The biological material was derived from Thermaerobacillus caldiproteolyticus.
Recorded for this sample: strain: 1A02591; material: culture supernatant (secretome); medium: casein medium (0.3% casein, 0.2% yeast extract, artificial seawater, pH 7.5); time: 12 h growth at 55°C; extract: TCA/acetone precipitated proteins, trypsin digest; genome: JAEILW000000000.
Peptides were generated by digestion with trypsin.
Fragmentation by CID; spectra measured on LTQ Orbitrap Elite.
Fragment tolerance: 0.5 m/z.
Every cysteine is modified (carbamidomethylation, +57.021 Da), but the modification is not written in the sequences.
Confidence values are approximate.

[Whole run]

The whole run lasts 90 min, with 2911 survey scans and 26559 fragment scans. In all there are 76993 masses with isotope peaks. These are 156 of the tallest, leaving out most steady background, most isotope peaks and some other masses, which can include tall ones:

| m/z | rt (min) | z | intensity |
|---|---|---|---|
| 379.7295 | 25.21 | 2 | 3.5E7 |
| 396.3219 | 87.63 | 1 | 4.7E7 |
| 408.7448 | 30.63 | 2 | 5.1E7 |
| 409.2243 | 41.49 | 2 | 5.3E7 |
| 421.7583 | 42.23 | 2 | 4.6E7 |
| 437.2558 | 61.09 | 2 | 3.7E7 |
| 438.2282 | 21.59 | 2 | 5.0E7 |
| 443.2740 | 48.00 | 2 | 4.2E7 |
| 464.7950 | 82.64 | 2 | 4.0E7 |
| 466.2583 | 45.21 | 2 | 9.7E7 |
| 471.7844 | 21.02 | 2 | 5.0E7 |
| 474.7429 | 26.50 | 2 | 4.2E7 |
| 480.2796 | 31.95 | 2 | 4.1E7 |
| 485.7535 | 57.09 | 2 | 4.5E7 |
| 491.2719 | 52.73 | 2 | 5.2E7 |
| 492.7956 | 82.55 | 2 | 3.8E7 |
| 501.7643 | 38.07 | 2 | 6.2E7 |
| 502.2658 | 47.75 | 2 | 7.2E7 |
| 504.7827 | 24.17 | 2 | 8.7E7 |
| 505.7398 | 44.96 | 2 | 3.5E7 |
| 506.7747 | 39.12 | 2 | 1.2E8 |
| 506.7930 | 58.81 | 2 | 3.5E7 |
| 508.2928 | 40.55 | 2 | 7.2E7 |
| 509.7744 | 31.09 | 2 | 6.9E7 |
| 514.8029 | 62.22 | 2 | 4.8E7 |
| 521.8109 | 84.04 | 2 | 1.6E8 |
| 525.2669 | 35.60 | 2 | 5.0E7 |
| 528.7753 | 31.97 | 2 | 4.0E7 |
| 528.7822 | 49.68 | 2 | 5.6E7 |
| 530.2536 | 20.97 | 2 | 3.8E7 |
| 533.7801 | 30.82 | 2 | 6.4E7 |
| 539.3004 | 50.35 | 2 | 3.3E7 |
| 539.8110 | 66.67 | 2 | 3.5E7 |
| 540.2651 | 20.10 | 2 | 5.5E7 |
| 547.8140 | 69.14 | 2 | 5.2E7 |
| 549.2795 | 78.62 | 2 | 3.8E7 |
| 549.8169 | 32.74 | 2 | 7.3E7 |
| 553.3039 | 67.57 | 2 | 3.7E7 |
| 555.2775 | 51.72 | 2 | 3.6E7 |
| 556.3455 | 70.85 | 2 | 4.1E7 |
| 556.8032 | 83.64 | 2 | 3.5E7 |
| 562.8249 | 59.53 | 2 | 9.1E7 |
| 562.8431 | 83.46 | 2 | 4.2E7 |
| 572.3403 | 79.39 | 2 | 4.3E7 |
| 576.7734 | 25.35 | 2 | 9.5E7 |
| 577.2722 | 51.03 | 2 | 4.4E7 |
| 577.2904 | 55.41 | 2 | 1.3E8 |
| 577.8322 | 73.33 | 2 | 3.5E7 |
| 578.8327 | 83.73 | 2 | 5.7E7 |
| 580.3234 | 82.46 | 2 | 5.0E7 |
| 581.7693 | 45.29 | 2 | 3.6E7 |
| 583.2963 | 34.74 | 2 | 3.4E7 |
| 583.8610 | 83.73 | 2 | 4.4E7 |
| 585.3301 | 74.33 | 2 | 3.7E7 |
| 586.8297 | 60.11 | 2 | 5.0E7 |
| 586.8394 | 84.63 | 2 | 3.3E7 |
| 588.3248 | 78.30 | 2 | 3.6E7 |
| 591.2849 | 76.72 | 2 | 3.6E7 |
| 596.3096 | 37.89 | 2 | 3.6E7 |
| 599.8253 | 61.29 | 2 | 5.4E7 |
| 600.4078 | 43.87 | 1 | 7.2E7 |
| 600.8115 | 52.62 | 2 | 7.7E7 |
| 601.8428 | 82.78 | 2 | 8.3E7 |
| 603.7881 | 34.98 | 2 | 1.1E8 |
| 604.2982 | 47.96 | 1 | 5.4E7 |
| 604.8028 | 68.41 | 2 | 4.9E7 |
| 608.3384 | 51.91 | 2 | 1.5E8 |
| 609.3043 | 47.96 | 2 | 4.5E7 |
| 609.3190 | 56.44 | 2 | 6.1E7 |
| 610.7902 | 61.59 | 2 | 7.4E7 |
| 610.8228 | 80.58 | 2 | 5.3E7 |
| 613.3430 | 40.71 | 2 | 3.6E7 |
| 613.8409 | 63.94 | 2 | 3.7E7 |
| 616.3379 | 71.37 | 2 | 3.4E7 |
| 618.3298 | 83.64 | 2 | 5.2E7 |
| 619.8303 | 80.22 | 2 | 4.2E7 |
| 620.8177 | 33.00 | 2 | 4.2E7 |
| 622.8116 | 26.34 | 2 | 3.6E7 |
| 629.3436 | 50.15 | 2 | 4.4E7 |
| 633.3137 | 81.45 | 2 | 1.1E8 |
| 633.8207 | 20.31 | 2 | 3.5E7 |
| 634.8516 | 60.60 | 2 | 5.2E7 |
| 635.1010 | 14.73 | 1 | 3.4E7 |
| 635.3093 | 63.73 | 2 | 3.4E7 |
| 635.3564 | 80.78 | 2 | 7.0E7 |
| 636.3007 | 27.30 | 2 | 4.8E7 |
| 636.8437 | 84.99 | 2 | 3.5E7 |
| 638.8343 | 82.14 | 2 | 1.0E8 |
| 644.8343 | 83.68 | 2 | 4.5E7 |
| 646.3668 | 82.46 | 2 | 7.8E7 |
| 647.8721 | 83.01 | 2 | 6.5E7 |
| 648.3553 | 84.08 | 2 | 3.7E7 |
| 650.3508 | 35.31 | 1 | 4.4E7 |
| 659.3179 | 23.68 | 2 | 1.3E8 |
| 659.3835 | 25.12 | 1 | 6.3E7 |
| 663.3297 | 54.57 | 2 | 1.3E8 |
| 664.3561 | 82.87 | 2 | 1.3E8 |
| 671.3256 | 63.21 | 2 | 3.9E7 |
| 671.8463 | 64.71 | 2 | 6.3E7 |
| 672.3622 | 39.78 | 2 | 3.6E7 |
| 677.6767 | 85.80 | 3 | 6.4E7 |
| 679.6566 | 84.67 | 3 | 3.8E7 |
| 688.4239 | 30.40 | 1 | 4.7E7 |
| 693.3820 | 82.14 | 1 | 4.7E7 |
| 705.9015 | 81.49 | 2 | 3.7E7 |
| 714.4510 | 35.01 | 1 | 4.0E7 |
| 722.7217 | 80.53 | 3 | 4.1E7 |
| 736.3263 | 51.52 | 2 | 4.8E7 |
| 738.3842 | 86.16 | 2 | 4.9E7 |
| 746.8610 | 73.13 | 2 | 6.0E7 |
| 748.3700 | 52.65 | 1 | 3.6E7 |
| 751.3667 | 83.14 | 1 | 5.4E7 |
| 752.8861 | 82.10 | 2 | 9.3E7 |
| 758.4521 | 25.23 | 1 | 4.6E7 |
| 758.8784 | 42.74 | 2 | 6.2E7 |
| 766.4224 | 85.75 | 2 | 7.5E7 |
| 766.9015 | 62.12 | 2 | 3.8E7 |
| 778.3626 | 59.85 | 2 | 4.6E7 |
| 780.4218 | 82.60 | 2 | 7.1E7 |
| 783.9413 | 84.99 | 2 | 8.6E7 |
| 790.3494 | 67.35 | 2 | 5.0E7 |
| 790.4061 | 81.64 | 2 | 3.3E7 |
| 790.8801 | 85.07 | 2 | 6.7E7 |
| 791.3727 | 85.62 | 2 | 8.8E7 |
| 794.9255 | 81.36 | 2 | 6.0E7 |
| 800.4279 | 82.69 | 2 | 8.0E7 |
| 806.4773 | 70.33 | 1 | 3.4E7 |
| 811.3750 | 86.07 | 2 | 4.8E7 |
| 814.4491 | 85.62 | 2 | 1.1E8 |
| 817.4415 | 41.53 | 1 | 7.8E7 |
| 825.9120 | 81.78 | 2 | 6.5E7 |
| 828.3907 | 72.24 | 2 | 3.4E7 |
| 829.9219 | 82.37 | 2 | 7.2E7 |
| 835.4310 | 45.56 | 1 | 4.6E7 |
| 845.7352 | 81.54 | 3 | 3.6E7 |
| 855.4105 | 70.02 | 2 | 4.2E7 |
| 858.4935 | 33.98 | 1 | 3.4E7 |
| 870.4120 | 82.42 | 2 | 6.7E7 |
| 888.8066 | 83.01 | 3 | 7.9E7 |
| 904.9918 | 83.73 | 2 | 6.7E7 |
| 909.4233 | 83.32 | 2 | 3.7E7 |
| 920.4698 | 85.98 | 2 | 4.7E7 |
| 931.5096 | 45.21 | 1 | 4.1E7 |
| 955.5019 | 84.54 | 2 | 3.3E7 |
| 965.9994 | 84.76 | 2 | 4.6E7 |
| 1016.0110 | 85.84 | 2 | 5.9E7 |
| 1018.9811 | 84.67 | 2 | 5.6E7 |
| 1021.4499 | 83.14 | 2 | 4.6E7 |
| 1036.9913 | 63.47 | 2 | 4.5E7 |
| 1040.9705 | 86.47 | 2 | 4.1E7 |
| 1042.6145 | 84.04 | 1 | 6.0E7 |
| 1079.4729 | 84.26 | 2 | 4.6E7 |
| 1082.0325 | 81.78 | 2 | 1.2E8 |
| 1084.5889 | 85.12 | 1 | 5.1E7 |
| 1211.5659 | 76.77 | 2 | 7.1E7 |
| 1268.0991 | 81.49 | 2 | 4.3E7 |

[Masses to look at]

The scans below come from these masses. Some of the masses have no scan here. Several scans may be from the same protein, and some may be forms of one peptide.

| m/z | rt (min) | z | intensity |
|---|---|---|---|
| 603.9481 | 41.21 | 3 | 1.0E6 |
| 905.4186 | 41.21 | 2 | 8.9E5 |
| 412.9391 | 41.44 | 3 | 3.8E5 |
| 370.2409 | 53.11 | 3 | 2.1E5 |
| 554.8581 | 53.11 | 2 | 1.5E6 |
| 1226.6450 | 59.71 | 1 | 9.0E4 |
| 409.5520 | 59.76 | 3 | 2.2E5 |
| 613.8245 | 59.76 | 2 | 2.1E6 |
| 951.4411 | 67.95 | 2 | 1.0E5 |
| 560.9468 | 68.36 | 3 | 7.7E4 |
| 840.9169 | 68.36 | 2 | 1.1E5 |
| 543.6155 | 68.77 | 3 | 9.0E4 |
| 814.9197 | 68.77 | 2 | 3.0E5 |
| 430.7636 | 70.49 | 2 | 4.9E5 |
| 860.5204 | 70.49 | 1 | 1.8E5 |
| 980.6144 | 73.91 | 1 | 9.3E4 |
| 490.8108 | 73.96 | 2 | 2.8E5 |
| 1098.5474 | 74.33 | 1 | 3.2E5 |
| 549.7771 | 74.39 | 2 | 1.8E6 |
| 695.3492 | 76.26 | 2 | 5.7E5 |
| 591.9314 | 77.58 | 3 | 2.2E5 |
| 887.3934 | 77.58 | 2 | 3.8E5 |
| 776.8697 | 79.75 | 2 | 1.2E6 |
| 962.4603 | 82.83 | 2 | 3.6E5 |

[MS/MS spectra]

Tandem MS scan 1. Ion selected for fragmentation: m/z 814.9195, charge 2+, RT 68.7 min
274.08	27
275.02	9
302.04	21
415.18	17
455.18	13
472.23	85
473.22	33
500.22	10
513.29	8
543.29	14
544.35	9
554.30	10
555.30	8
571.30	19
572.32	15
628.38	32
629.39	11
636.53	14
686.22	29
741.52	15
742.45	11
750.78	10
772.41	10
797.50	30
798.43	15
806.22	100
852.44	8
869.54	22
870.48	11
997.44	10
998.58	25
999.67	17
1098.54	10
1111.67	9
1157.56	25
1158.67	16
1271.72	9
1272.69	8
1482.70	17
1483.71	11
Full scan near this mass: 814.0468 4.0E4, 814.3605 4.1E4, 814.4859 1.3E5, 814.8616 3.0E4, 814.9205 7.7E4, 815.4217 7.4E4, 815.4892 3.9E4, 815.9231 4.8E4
Possible sequences: {"EEVCLEQIRPLDK": "99%"}
Protein: Putative YhdH/YhfP family quinone oxidoreductase (HNR31_003461, A0A7V9Z9U3, Thermaerobacillus caldiproteolyticus)
Peaks accounted for: 455.18 = y4-NH3; 472.23 = y4; 473.22 = y4 isotope; 500.22 = b4-H2O; 628.38 = y5; 629.39 = y5 isotope; 636.53 = y10++; 686.22 = y11++; 741.52 = y6; 806.22 = precursor-H2O++; 852.44 = y7-NH3; 869.54 = y7; 870.48 = y7 isotope; 998.58 = y8; 999.67 = y8 isotope; 1111.67 = y9; 1157.56 = b9; 1158.67 = b9 isotope; 1271.72 = y10; 1272.69 = y10 isotope; 1482.70 = b12; 1483.71 = b12 isotope

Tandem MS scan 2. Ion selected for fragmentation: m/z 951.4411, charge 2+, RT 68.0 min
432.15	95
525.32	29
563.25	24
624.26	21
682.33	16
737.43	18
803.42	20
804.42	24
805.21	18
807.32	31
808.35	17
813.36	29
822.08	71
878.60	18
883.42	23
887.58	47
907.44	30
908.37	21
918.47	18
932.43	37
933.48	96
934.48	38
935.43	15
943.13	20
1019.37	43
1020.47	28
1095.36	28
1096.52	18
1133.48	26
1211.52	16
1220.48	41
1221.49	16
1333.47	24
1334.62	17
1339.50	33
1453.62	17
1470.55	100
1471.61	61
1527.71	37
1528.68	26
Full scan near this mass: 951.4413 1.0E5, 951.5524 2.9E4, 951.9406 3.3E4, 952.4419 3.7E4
Possible sequences: no confident match

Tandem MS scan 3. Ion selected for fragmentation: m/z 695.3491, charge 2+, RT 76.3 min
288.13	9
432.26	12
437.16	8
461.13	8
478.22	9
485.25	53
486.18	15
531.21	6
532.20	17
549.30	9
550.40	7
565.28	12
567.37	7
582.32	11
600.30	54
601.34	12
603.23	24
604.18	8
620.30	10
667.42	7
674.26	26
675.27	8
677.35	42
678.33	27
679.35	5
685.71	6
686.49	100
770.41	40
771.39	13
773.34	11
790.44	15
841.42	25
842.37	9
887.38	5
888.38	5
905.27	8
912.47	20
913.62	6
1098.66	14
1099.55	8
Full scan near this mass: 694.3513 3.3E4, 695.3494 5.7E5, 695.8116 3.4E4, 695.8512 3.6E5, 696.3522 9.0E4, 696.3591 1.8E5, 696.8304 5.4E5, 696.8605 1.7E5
Possible sequences: {"QYWAAAVDPVGGR": "99%"}
Protein: Putative YhdH/YhfP family quinone oxidoreductase (HNR31_003461, A0A7V9Z9U3, Thermaerobacillus caldiproteolyticus)
Peaks accounted for: 461.13 = b3-NH3; 478.22 = b3; 485.25 = y5; 486.18 = y5 isotope; 531.21 = b4-H2O; 532.20 = b4-NH3; 549.30 = b4; 582.32 = y6-H2O; 600.30 = y6; 601.34 = y6 isotope; 603.23 = b5-NH3; 604.18 = b5-NH3 isotope; 620.30 = b5; 674.26 = b6-NH3; 675.27 = b6-NH3 isotope; 686.49 = precursor-H2O++; 770.41 = y8; 771.39 = y8 isotope; 773.34 = b7-NH3; 790.44 = b7; 841.42 = y9; 842.37 = y9 isotope; 887.38 = b8-H2O; 905.27 = b8; 912.47 = y10; 913.62 = y10 isotope; 1098.66 = y11; 1099.55 = y11 isotope

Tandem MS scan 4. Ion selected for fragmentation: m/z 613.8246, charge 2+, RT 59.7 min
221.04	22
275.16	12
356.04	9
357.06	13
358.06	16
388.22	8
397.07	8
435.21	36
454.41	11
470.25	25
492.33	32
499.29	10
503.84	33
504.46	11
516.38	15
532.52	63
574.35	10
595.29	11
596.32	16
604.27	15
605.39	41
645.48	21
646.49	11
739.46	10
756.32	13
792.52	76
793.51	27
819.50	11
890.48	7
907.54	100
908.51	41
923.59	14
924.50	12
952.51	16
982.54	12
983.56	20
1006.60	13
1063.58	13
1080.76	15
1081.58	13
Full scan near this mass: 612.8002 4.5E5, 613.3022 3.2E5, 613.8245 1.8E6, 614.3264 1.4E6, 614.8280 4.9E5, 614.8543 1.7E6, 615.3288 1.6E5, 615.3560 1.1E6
Possible sequences: {"YGVDFEQLKK": "99%"}
Protein: Morphogenetic protein associated with SpoVID (HNR31_000388, A0A7W0BWN2, Thermaerobacillus caldiproteolyticus)
Peaks accounted for: 221.04 = b2; 275.16 = y2; 397.07 = y6++; 435.21 = b4; 454.41 = y7++; 499.29 = y4-NH3; 503.84 = y8++; 516.38 = y4; 532.52 = y9++; 645.48 = y5; 646.49 = y5 isotope; 792.52 = y6; 793.51 = y6 isotope; 890.48 = y7-NH3; 907.54 = y7; 908.51 = y7 isotope; 952.51 = b8; 1006.60 = y8; 1063.58 = y9

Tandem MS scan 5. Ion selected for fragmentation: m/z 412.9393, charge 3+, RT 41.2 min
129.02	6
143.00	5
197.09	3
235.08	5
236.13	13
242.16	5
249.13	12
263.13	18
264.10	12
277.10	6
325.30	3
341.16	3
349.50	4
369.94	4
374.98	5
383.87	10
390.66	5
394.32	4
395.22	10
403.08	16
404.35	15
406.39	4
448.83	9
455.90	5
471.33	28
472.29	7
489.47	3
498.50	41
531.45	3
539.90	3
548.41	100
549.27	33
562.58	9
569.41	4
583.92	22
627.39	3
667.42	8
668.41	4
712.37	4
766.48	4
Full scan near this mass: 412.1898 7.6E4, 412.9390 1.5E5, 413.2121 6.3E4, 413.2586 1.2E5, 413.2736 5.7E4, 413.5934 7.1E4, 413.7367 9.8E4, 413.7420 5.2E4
Possible sequences: {"IKVPTAGVPVKK": "99%"}
Protein: Morphogenetic protein associated with SpoVID (HNR31_000388, A0A7W0BWN2, Thermaerobacillus caldiproteolyticus)
Peaks accounted for: 236.13 = y4++; 242.16 = b2; 341.16 = b3; 383.87 = b8++; 448.83 = y9++; 471.33 = y4; 472.29 = y4 isotope; 498.50 = y10++; 562.58 = y11++; 627.39 = y6; 667.42 = b7; 668.41 = b7 isotope; 766.48 = b8

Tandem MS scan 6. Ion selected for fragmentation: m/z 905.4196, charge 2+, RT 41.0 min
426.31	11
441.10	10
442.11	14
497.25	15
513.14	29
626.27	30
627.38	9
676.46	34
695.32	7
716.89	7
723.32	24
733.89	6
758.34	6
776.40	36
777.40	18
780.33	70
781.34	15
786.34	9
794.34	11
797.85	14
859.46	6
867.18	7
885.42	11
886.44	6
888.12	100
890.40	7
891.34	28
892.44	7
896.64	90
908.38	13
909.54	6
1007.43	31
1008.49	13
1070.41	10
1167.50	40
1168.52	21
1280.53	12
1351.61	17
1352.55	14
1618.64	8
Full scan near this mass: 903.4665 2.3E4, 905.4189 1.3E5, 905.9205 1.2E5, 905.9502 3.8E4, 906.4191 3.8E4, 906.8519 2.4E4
Possible sequences: {"QSGADALCVQGPEAGGHR": "99%"}
Protein: Probable nitronate monooxygenase (HNR31_002950, A0A7V9Z8S3, Thermaerobacillus caldiproteolyticus)
Peaks accounted for: 426.31 = y4; 441.10 = b5-H2O; 442.11 = b5-NH3; 497.25 = y5; 513.14 = b6-NH3; 626.27 = y6 or b7-NH3; 676.46 = y13++; 723.32 = y7; 733.89 = y14++; 780.33 = y8; 781.34 = y8 isotope; 786.34 = b8-NH3; 797.85 = y16++; 885.42 = b9-NH3; 886.44 = b9-NH3 isotope; 890.40 = y9-H2O; 891.34 = y9-NH3; 892.44 = y9-NH3 isotope; 896.64 = precursor-H2O++; 908.38 = y9; 909.54 = y9 isotope; 1007.43 = y10; 1008.49 = y10 isotope; 1070.41 = b11-NH3; 1167.50 = y11; 1168.52 = y11 isotope; 1280.53 = y12; 1351.61 = y13; 1352.55 = y13 isotope; 1618.64 = b17-NH3

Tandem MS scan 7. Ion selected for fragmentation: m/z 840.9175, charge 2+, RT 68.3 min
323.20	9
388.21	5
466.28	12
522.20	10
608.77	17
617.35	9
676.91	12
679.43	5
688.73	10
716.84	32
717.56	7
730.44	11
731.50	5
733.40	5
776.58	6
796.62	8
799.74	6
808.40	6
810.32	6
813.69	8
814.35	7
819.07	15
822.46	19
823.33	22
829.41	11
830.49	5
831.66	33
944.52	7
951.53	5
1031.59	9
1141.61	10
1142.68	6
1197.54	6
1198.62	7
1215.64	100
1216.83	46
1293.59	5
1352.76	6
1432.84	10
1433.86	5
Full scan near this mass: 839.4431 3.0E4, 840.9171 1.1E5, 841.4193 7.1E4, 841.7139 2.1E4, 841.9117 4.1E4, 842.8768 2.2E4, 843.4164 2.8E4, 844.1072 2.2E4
Possible sequences: {"TFGCPSSDVINDLKK": "99%"}
Protein: Probable nitronate monooxygenase (HNR31_002950, A0A7V9Z8S3, Thermaerobacillus caldiproteolyticus)
Peaks accounted for: 388.21 = y3; 466.28 = b4; 608.77 = y11++; 617.35 = y5; 679.43 = y12-H2O++; 688.73 = y12++; 716.84 = y13++; 730.44 = y6; 731.50 = y6 isotope; 829.41 = y7; 830.49 = y7 isotope; 831.66 = precursor-H2O++; 944.52 = y8; 951.53 = b9; 1031.59 = y9; 1197.54 = y11-H2O; 1198.62 = y11-NH3; 1215.64 = y11; 1216.83 = y11 isotope; 1293.59 = b12; 1432.84 = y13; 1433.86 = y13 isotope

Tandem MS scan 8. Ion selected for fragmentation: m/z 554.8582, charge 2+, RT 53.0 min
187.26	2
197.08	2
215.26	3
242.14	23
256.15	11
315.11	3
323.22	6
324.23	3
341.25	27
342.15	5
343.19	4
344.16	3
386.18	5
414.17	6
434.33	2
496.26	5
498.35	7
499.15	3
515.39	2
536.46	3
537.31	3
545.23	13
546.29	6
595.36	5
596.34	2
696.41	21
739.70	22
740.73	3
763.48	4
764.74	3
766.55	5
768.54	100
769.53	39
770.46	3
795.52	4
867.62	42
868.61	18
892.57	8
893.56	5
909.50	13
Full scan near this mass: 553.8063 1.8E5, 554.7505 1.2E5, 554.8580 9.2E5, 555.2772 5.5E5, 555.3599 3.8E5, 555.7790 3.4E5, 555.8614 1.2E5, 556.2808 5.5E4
Relative to scan 5, this peptide measures about 128.09 Da lighter. The peaks in common include scan 5's b2, b3 and b8. Shifted by that mass, divided by the ion's charge: that scan's y10++ to 434.33 (y9++ here), y11++ to 498.35 (y10++ here).
Possible sequences: {"IKVPTAGVPVK": "99%"}
Protein: Morphogenetic protein associated with SpoVID (HNR31_000388, A0A7W0BWN2, Thermaerobacillus caldiproteolyticus)
Peaks accounted for: 242.14 = b2; 323.22 = b3-H2O; 341.25 = b3; 434.33 = y9++; 498.35 = y10++; 766.55 = b8; 768.54 = y8; 769.53 = y8 isotope; 867.62 = y9; 868.61 = y9 isotope

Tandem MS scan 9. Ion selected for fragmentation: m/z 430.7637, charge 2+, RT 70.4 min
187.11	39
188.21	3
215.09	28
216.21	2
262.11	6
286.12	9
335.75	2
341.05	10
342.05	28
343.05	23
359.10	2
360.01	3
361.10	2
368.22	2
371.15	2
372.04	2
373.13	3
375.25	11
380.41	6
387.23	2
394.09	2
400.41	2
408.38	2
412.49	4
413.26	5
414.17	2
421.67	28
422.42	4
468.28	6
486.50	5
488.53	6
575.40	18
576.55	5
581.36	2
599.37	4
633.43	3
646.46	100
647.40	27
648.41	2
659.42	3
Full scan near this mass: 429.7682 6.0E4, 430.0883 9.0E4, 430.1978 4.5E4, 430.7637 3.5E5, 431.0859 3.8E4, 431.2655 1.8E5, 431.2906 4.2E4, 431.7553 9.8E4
Possible sequences: {"TLASILSR": "99%"}
Protein: Putative YhdH/YhfP family quinone oxidoreductase (HNR31_003461, A0A7V9Z9U3, Thermaerobacillus caldiproteolyticus)
Peaks accounted for: 187.11 = a2; 215.09 = b2; 262.11 = y2; 286.12 = b3; 373.13 = b4; 375.25 = y3; 380.41 = y7++; 421.67 = precursor-H2O++; 468.28 = b5-H2O; 575.40 = y5; 576.55 = y5 isotope; 599.37 = b6; 646.46 = y6; 647.40 = y6 isotope

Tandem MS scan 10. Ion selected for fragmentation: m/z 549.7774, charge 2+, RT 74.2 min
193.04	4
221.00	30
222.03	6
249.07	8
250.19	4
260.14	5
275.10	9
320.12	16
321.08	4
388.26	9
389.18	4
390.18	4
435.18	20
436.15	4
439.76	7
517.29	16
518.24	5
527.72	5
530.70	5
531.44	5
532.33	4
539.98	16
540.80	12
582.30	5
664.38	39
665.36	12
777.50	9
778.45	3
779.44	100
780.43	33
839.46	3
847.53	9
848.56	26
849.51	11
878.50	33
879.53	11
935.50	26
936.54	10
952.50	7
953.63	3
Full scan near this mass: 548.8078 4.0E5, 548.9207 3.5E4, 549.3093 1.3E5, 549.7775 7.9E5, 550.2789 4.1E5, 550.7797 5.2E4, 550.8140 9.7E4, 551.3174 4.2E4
Against scan 4, the neutral mass is about 128.09 Da lighter. The peaks in common include that scan's b2, b4 and b8. Shifted by that mass: that scan's y4 to 388.26 (y3 here), y5 to 517.29 (y4 here), y6 to 664.38 (y5 here), y7 to 779.44 (y6 here), y8 to 878.50 (y7 here).
Possible sequences: {"YGVDFEQLK": "99%"}
Protein: Morphogenetic protein associated with SpoVID (HNR31_000388, A0A7W0BWN2, Thermaerobacillus caldiproteolyticus)
Peaks accounted for: 193.04 = a2; 221.00 = b2; 260.14 = y2; 320.12 = b3; 388.26 = y3; 435.18 = b4; 436.15 = b4 isotope; 439.76 = y7++; 517.29 = y4; 518.24 = y4 isotope; 582.30 = b5; 664.38 = y5; 665.36 = y5 isotope; 779.44 = y6; 780.43 = y6 isotope; 839.46 = b7; 878.50 = y7; 879.53 = y7 isotope; 935.50 = y8; 936.54 = y8 isotope; 952.50 = b8; 953.63 = b8 isotope

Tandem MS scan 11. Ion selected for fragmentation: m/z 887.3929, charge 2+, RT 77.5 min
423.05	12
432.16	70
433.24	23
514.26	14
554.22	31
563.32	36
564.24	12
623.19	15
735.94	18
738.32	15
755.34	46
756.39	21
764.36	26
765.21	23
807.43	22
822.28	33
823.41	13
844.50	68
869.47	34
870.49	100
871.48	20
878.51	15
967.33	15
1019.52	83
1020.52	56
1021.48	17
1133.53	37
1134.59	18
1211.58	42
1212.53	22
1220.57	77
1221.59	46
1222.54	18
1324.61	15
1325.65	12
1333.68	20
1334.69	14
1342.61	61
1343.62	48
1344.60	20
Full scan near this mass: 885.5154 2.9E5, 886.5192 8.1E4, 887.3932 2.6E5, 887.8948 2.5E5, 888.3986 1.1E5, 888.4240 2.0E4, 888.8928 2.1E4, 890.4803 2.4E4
Possible sequences: {"MN(+0.98)GHLSNPDMIMPGMK": "98%"}
Protein: Morphogenetic protein associated with SpoVID (HNR31_000388, A0A7W0BWN2, Thermaerobacillus caldiproteolyticus)
Peaks accounted for: 423.05 = b4-H2O; 432.16 = y4; 433.24 = y4 isotope; 554.22 = b5; 563.32 = y5; 564.24 = y5 isotope; 623.19 = b6-H2O; 735.94 = y13++; 738.32 = b7-NH3; 755.34 = b7; 756.39 = b7 isotope; 764.36 = y14++; 807.43 = y7; 822.28 = y15++; 878.51 = precursor-H2O++; 967.33 = b9; 1019.52 = y9; 1020.52 = y9 isotope; 1133.53 = y10; 1134.59 = y10 isotope; 1211.58 = b11; 1212.53 = b11 isotope; 1220.57 = y11; 1221.59 = y11 isotope; 1324.61 = b12-H2O; 1325.65 = b12-H2O isotope; 1333.68 = y12; 1334.69 = y12 isotope; 1342.61 = b12; 1343.62 = b12 isotope

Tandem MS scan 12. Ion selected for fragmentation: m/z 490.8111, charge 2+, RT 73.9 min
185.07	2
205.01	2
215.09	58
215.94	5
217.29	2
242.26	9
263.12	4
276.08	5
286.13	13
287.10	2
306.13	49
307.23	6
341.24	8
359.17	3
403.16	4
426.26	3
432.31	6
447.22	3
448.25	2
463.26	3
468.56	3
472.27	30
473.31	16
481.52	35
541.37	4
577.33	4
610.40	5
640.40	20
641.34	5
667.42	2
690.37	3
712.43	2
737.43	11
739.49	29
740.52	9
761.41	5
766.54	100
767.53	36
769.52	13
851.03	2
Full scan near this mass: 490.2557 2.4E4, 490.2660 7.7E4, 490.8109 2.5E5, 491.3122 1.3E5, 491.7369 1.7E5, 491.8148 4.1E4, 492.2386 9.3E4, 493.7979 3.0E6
Relative to scan 8, this peptide measures about 128.09 Da lighter. Recurring here: scan 8's b2, b3 and b8. Moved by the same mass: that scan's y8 to 640.40 (y7 here), y9 to 739.49 (y8 here).
Possible sequences: {"IKVPTAGVPV": "99%"}
Protein: Morphogenetic protein associated with SpoVID (HNR31_000388, A0A7W0BWN2, Thermaerobacillus caldiproteolyticus)
Peaks accounted for: 215.09 = y2; 242.26 = b2; 306.13 = b6++; 341.24 = b3; 481.52 = precursor-H2O++; 610.40 = b6; 640.40 = y7; 641.34 = y7 isotope; 667.42 = b7; 739.49 = y8; 740.52 = y8 isotope; 766.54 = b8; 767.53 = b8 isotope

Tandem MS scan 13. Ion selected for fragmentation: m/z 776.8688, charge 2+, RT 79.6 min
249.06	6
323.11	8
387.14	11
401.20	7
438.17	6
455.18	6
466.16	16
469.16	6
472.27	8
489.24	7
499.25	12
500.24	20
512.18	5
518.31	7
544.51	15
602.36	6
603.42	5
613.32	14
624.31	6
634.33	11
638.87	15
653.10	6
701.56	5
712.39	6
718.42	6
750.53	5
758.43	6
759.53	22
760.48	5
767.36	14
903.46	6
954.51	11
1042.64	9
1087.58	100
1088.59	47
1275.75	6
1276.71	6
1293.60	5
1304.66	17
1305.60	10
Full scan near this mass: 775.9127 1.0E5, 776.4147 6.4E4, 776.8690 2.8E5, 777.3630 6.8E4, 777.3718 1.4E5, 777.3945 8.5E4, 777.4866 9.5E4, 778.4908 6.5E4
Compared with scan 7, this peptide measures about 128.10 Da lighter. The peaks in common include scan 7's b4 and b12. Shifted by that mass: that scan's y5 to 489.24 (y4 here), y6 to 602.36 (y5 here), y7 to 701.56 (y6 here), y9 to 903.46 (y8 here), y11 to 1087.58 (y10 here).
Possible sequences: {"TFGCPSSDVINDLK": "99%"}
Protein: Probable nitronate monooxygenase (HNR31_002950, A0A7V9Z8S3, Thermaerobacillus caldiproteolyticus)
Peaks accounted for: 249.06 = b2; 438.17 = a4; 466.16 = b4; 472.27 = y4-NH3; 489.24 = y4; 544.51 = y10++; 602.36 = y5; 624.31 = y11++; 653.10 = y12++; 701.56 = y6; 903.46 = y8; 1087.58 = y10; 1088.59 = y10 isotope; 1293.60 = b12; 1304.66 = y12; 1305.60 = y12 isotope

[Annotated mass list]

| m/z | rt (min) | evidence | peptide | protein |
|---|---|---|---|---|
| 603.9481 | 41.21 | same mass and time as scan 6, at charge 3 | QSGADALCVQGPEAGGHR | Probable nitronate monooxygenase (A0A7V9Z8S3) |
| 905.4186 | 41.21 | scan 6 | QSGADALCVQGPEAGGHR | Probable nitronate monooxygenase (A0A7V9Z8S3) |
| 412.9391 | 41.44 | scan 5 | IKVPTAGVPVKK | Morphogenetic protein associated with SpoVID (A0A7W0BWN2) |
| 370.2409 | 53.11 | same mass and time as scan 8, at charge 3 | IKVPTAGVPVK | Morphogenetic protein associated with SpoVID (A0A7W0BWN2) |
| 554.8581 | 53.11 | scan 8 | IKVPTAGVPVK | Morphogenetic protein associated with SpoVID (A0A7W0BWN2) |
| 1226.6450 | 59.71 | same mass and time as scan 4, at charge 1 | YGVDFEQLKK | Morphogenetic protein associated with SpoVID (A0A7W0BWN2) |
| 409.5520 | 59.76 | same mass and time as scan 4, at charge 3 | YGVDFEQLKK | Morphogenetic protein associated with SpoVID (A0A7W0BWN2) |
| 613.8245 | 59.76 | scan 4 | YGVDFEQLKK | Morphogenetic protein associated with SpoVID (A0A7W0BWN2) |
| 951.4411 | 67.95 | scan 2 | unknown | - |
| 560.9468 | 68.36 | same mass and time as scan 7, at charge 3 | TFGCPSSDVINDLKK | Probable nitronate monooxygenase (A0A7V9Z8S3) |
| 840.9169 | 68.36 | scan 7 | TFGCPSSDVINDLKK | Probable nitronate monooxygenase (A0A7V9Z8S3) |
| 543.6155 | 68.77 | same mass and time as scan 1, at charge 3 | EEVCLEQIRPLDK | Putative YhdH/YhfP family quinone oxidoreductase (A0A7V9Z9U3) |
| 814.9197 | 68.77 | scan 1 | EEVCLEQIRPLDK | Putative YhdH/YhfP family quinone oxidoreductase (A0A7V9Z9U3) |
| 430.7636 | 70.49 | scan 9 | TLASILSR | Putative YhdH/YhfP family quinone oxidoreductase (A0A7V9Z9U3) |
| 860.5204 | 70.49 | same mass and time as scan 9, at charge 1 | TLASILSR | Putative YhdH/YhfP family quinone oxidoreductase (A0A7V9Z9U3) |
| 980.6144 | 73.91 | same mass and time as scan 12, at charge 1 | IKVPTAGVPV | Morphogenetic protein associated with SpoVID (A0A7W0BWN2) |
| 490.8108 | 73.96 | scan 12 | IKVPTAGVPV | Morphogenetic protein associated with SpoVID (A0A7W0BWN2) |
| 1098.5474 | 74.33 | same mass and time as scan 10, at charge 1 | YGVDFEQLK | Morphogenetic protein associated with SpoVID (A0A7W0BWN2) |
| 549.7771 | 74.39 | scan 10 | YGVDFEQLK | Morphogenetic protein associated with SpoVID (A0A7W0BWN2) |
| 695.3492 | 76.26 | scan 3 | QYWAAAVDPVGGR | Putative YhdH/YhfP family quinone oxidoreductase (A0A7V9Z9U3) |
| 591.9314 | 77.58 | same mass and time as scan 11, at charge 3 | MN(+0.98)GHLSNPDMIMPGMK | Morphogenetic protein associated with SpoVID (A0A7W0BWN2) |
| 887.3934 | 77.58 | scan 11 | MN(+0.98)GHLSNPDMIMPGMK | Morphogenetic protein associated with SpoVID (A0A7W0BWN2) |
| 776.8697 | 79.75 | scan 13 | TFGCPSSDVINDLK | Probable nitronate monooxygenase (A0A7V9Z8S3) |
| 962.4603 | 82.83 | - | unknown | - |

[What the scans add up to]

- Scans 1, 3 and 9: 3 peptides of Putative YhdH/YhfP family quinone oxidoreductase (HNR31_003461, A0A7V9Z9U3, Thermaerobacillus caldiproteolyticus). These scans cover residues 202-235 of its 330 residues.
- Scans 4, 5, 8, 10, 11 and 12: 6 peptides of Morphogenetic protein associated with SpoVID (HNR31_000388, A0A7W0BWN2, Thermaerobacillus caldiproteolyticus). These scans cover residues 19-56 of its 487 residues.
- Scans 6, 7 and 13: 3 peptides of Probable nitronate monooxygenase (HNR31_002950, A0A7V9Z8S3, Thermaerobacillus caldiproteolyticus). These scans cover residues 124-138 and 158-175 of its 356 residues.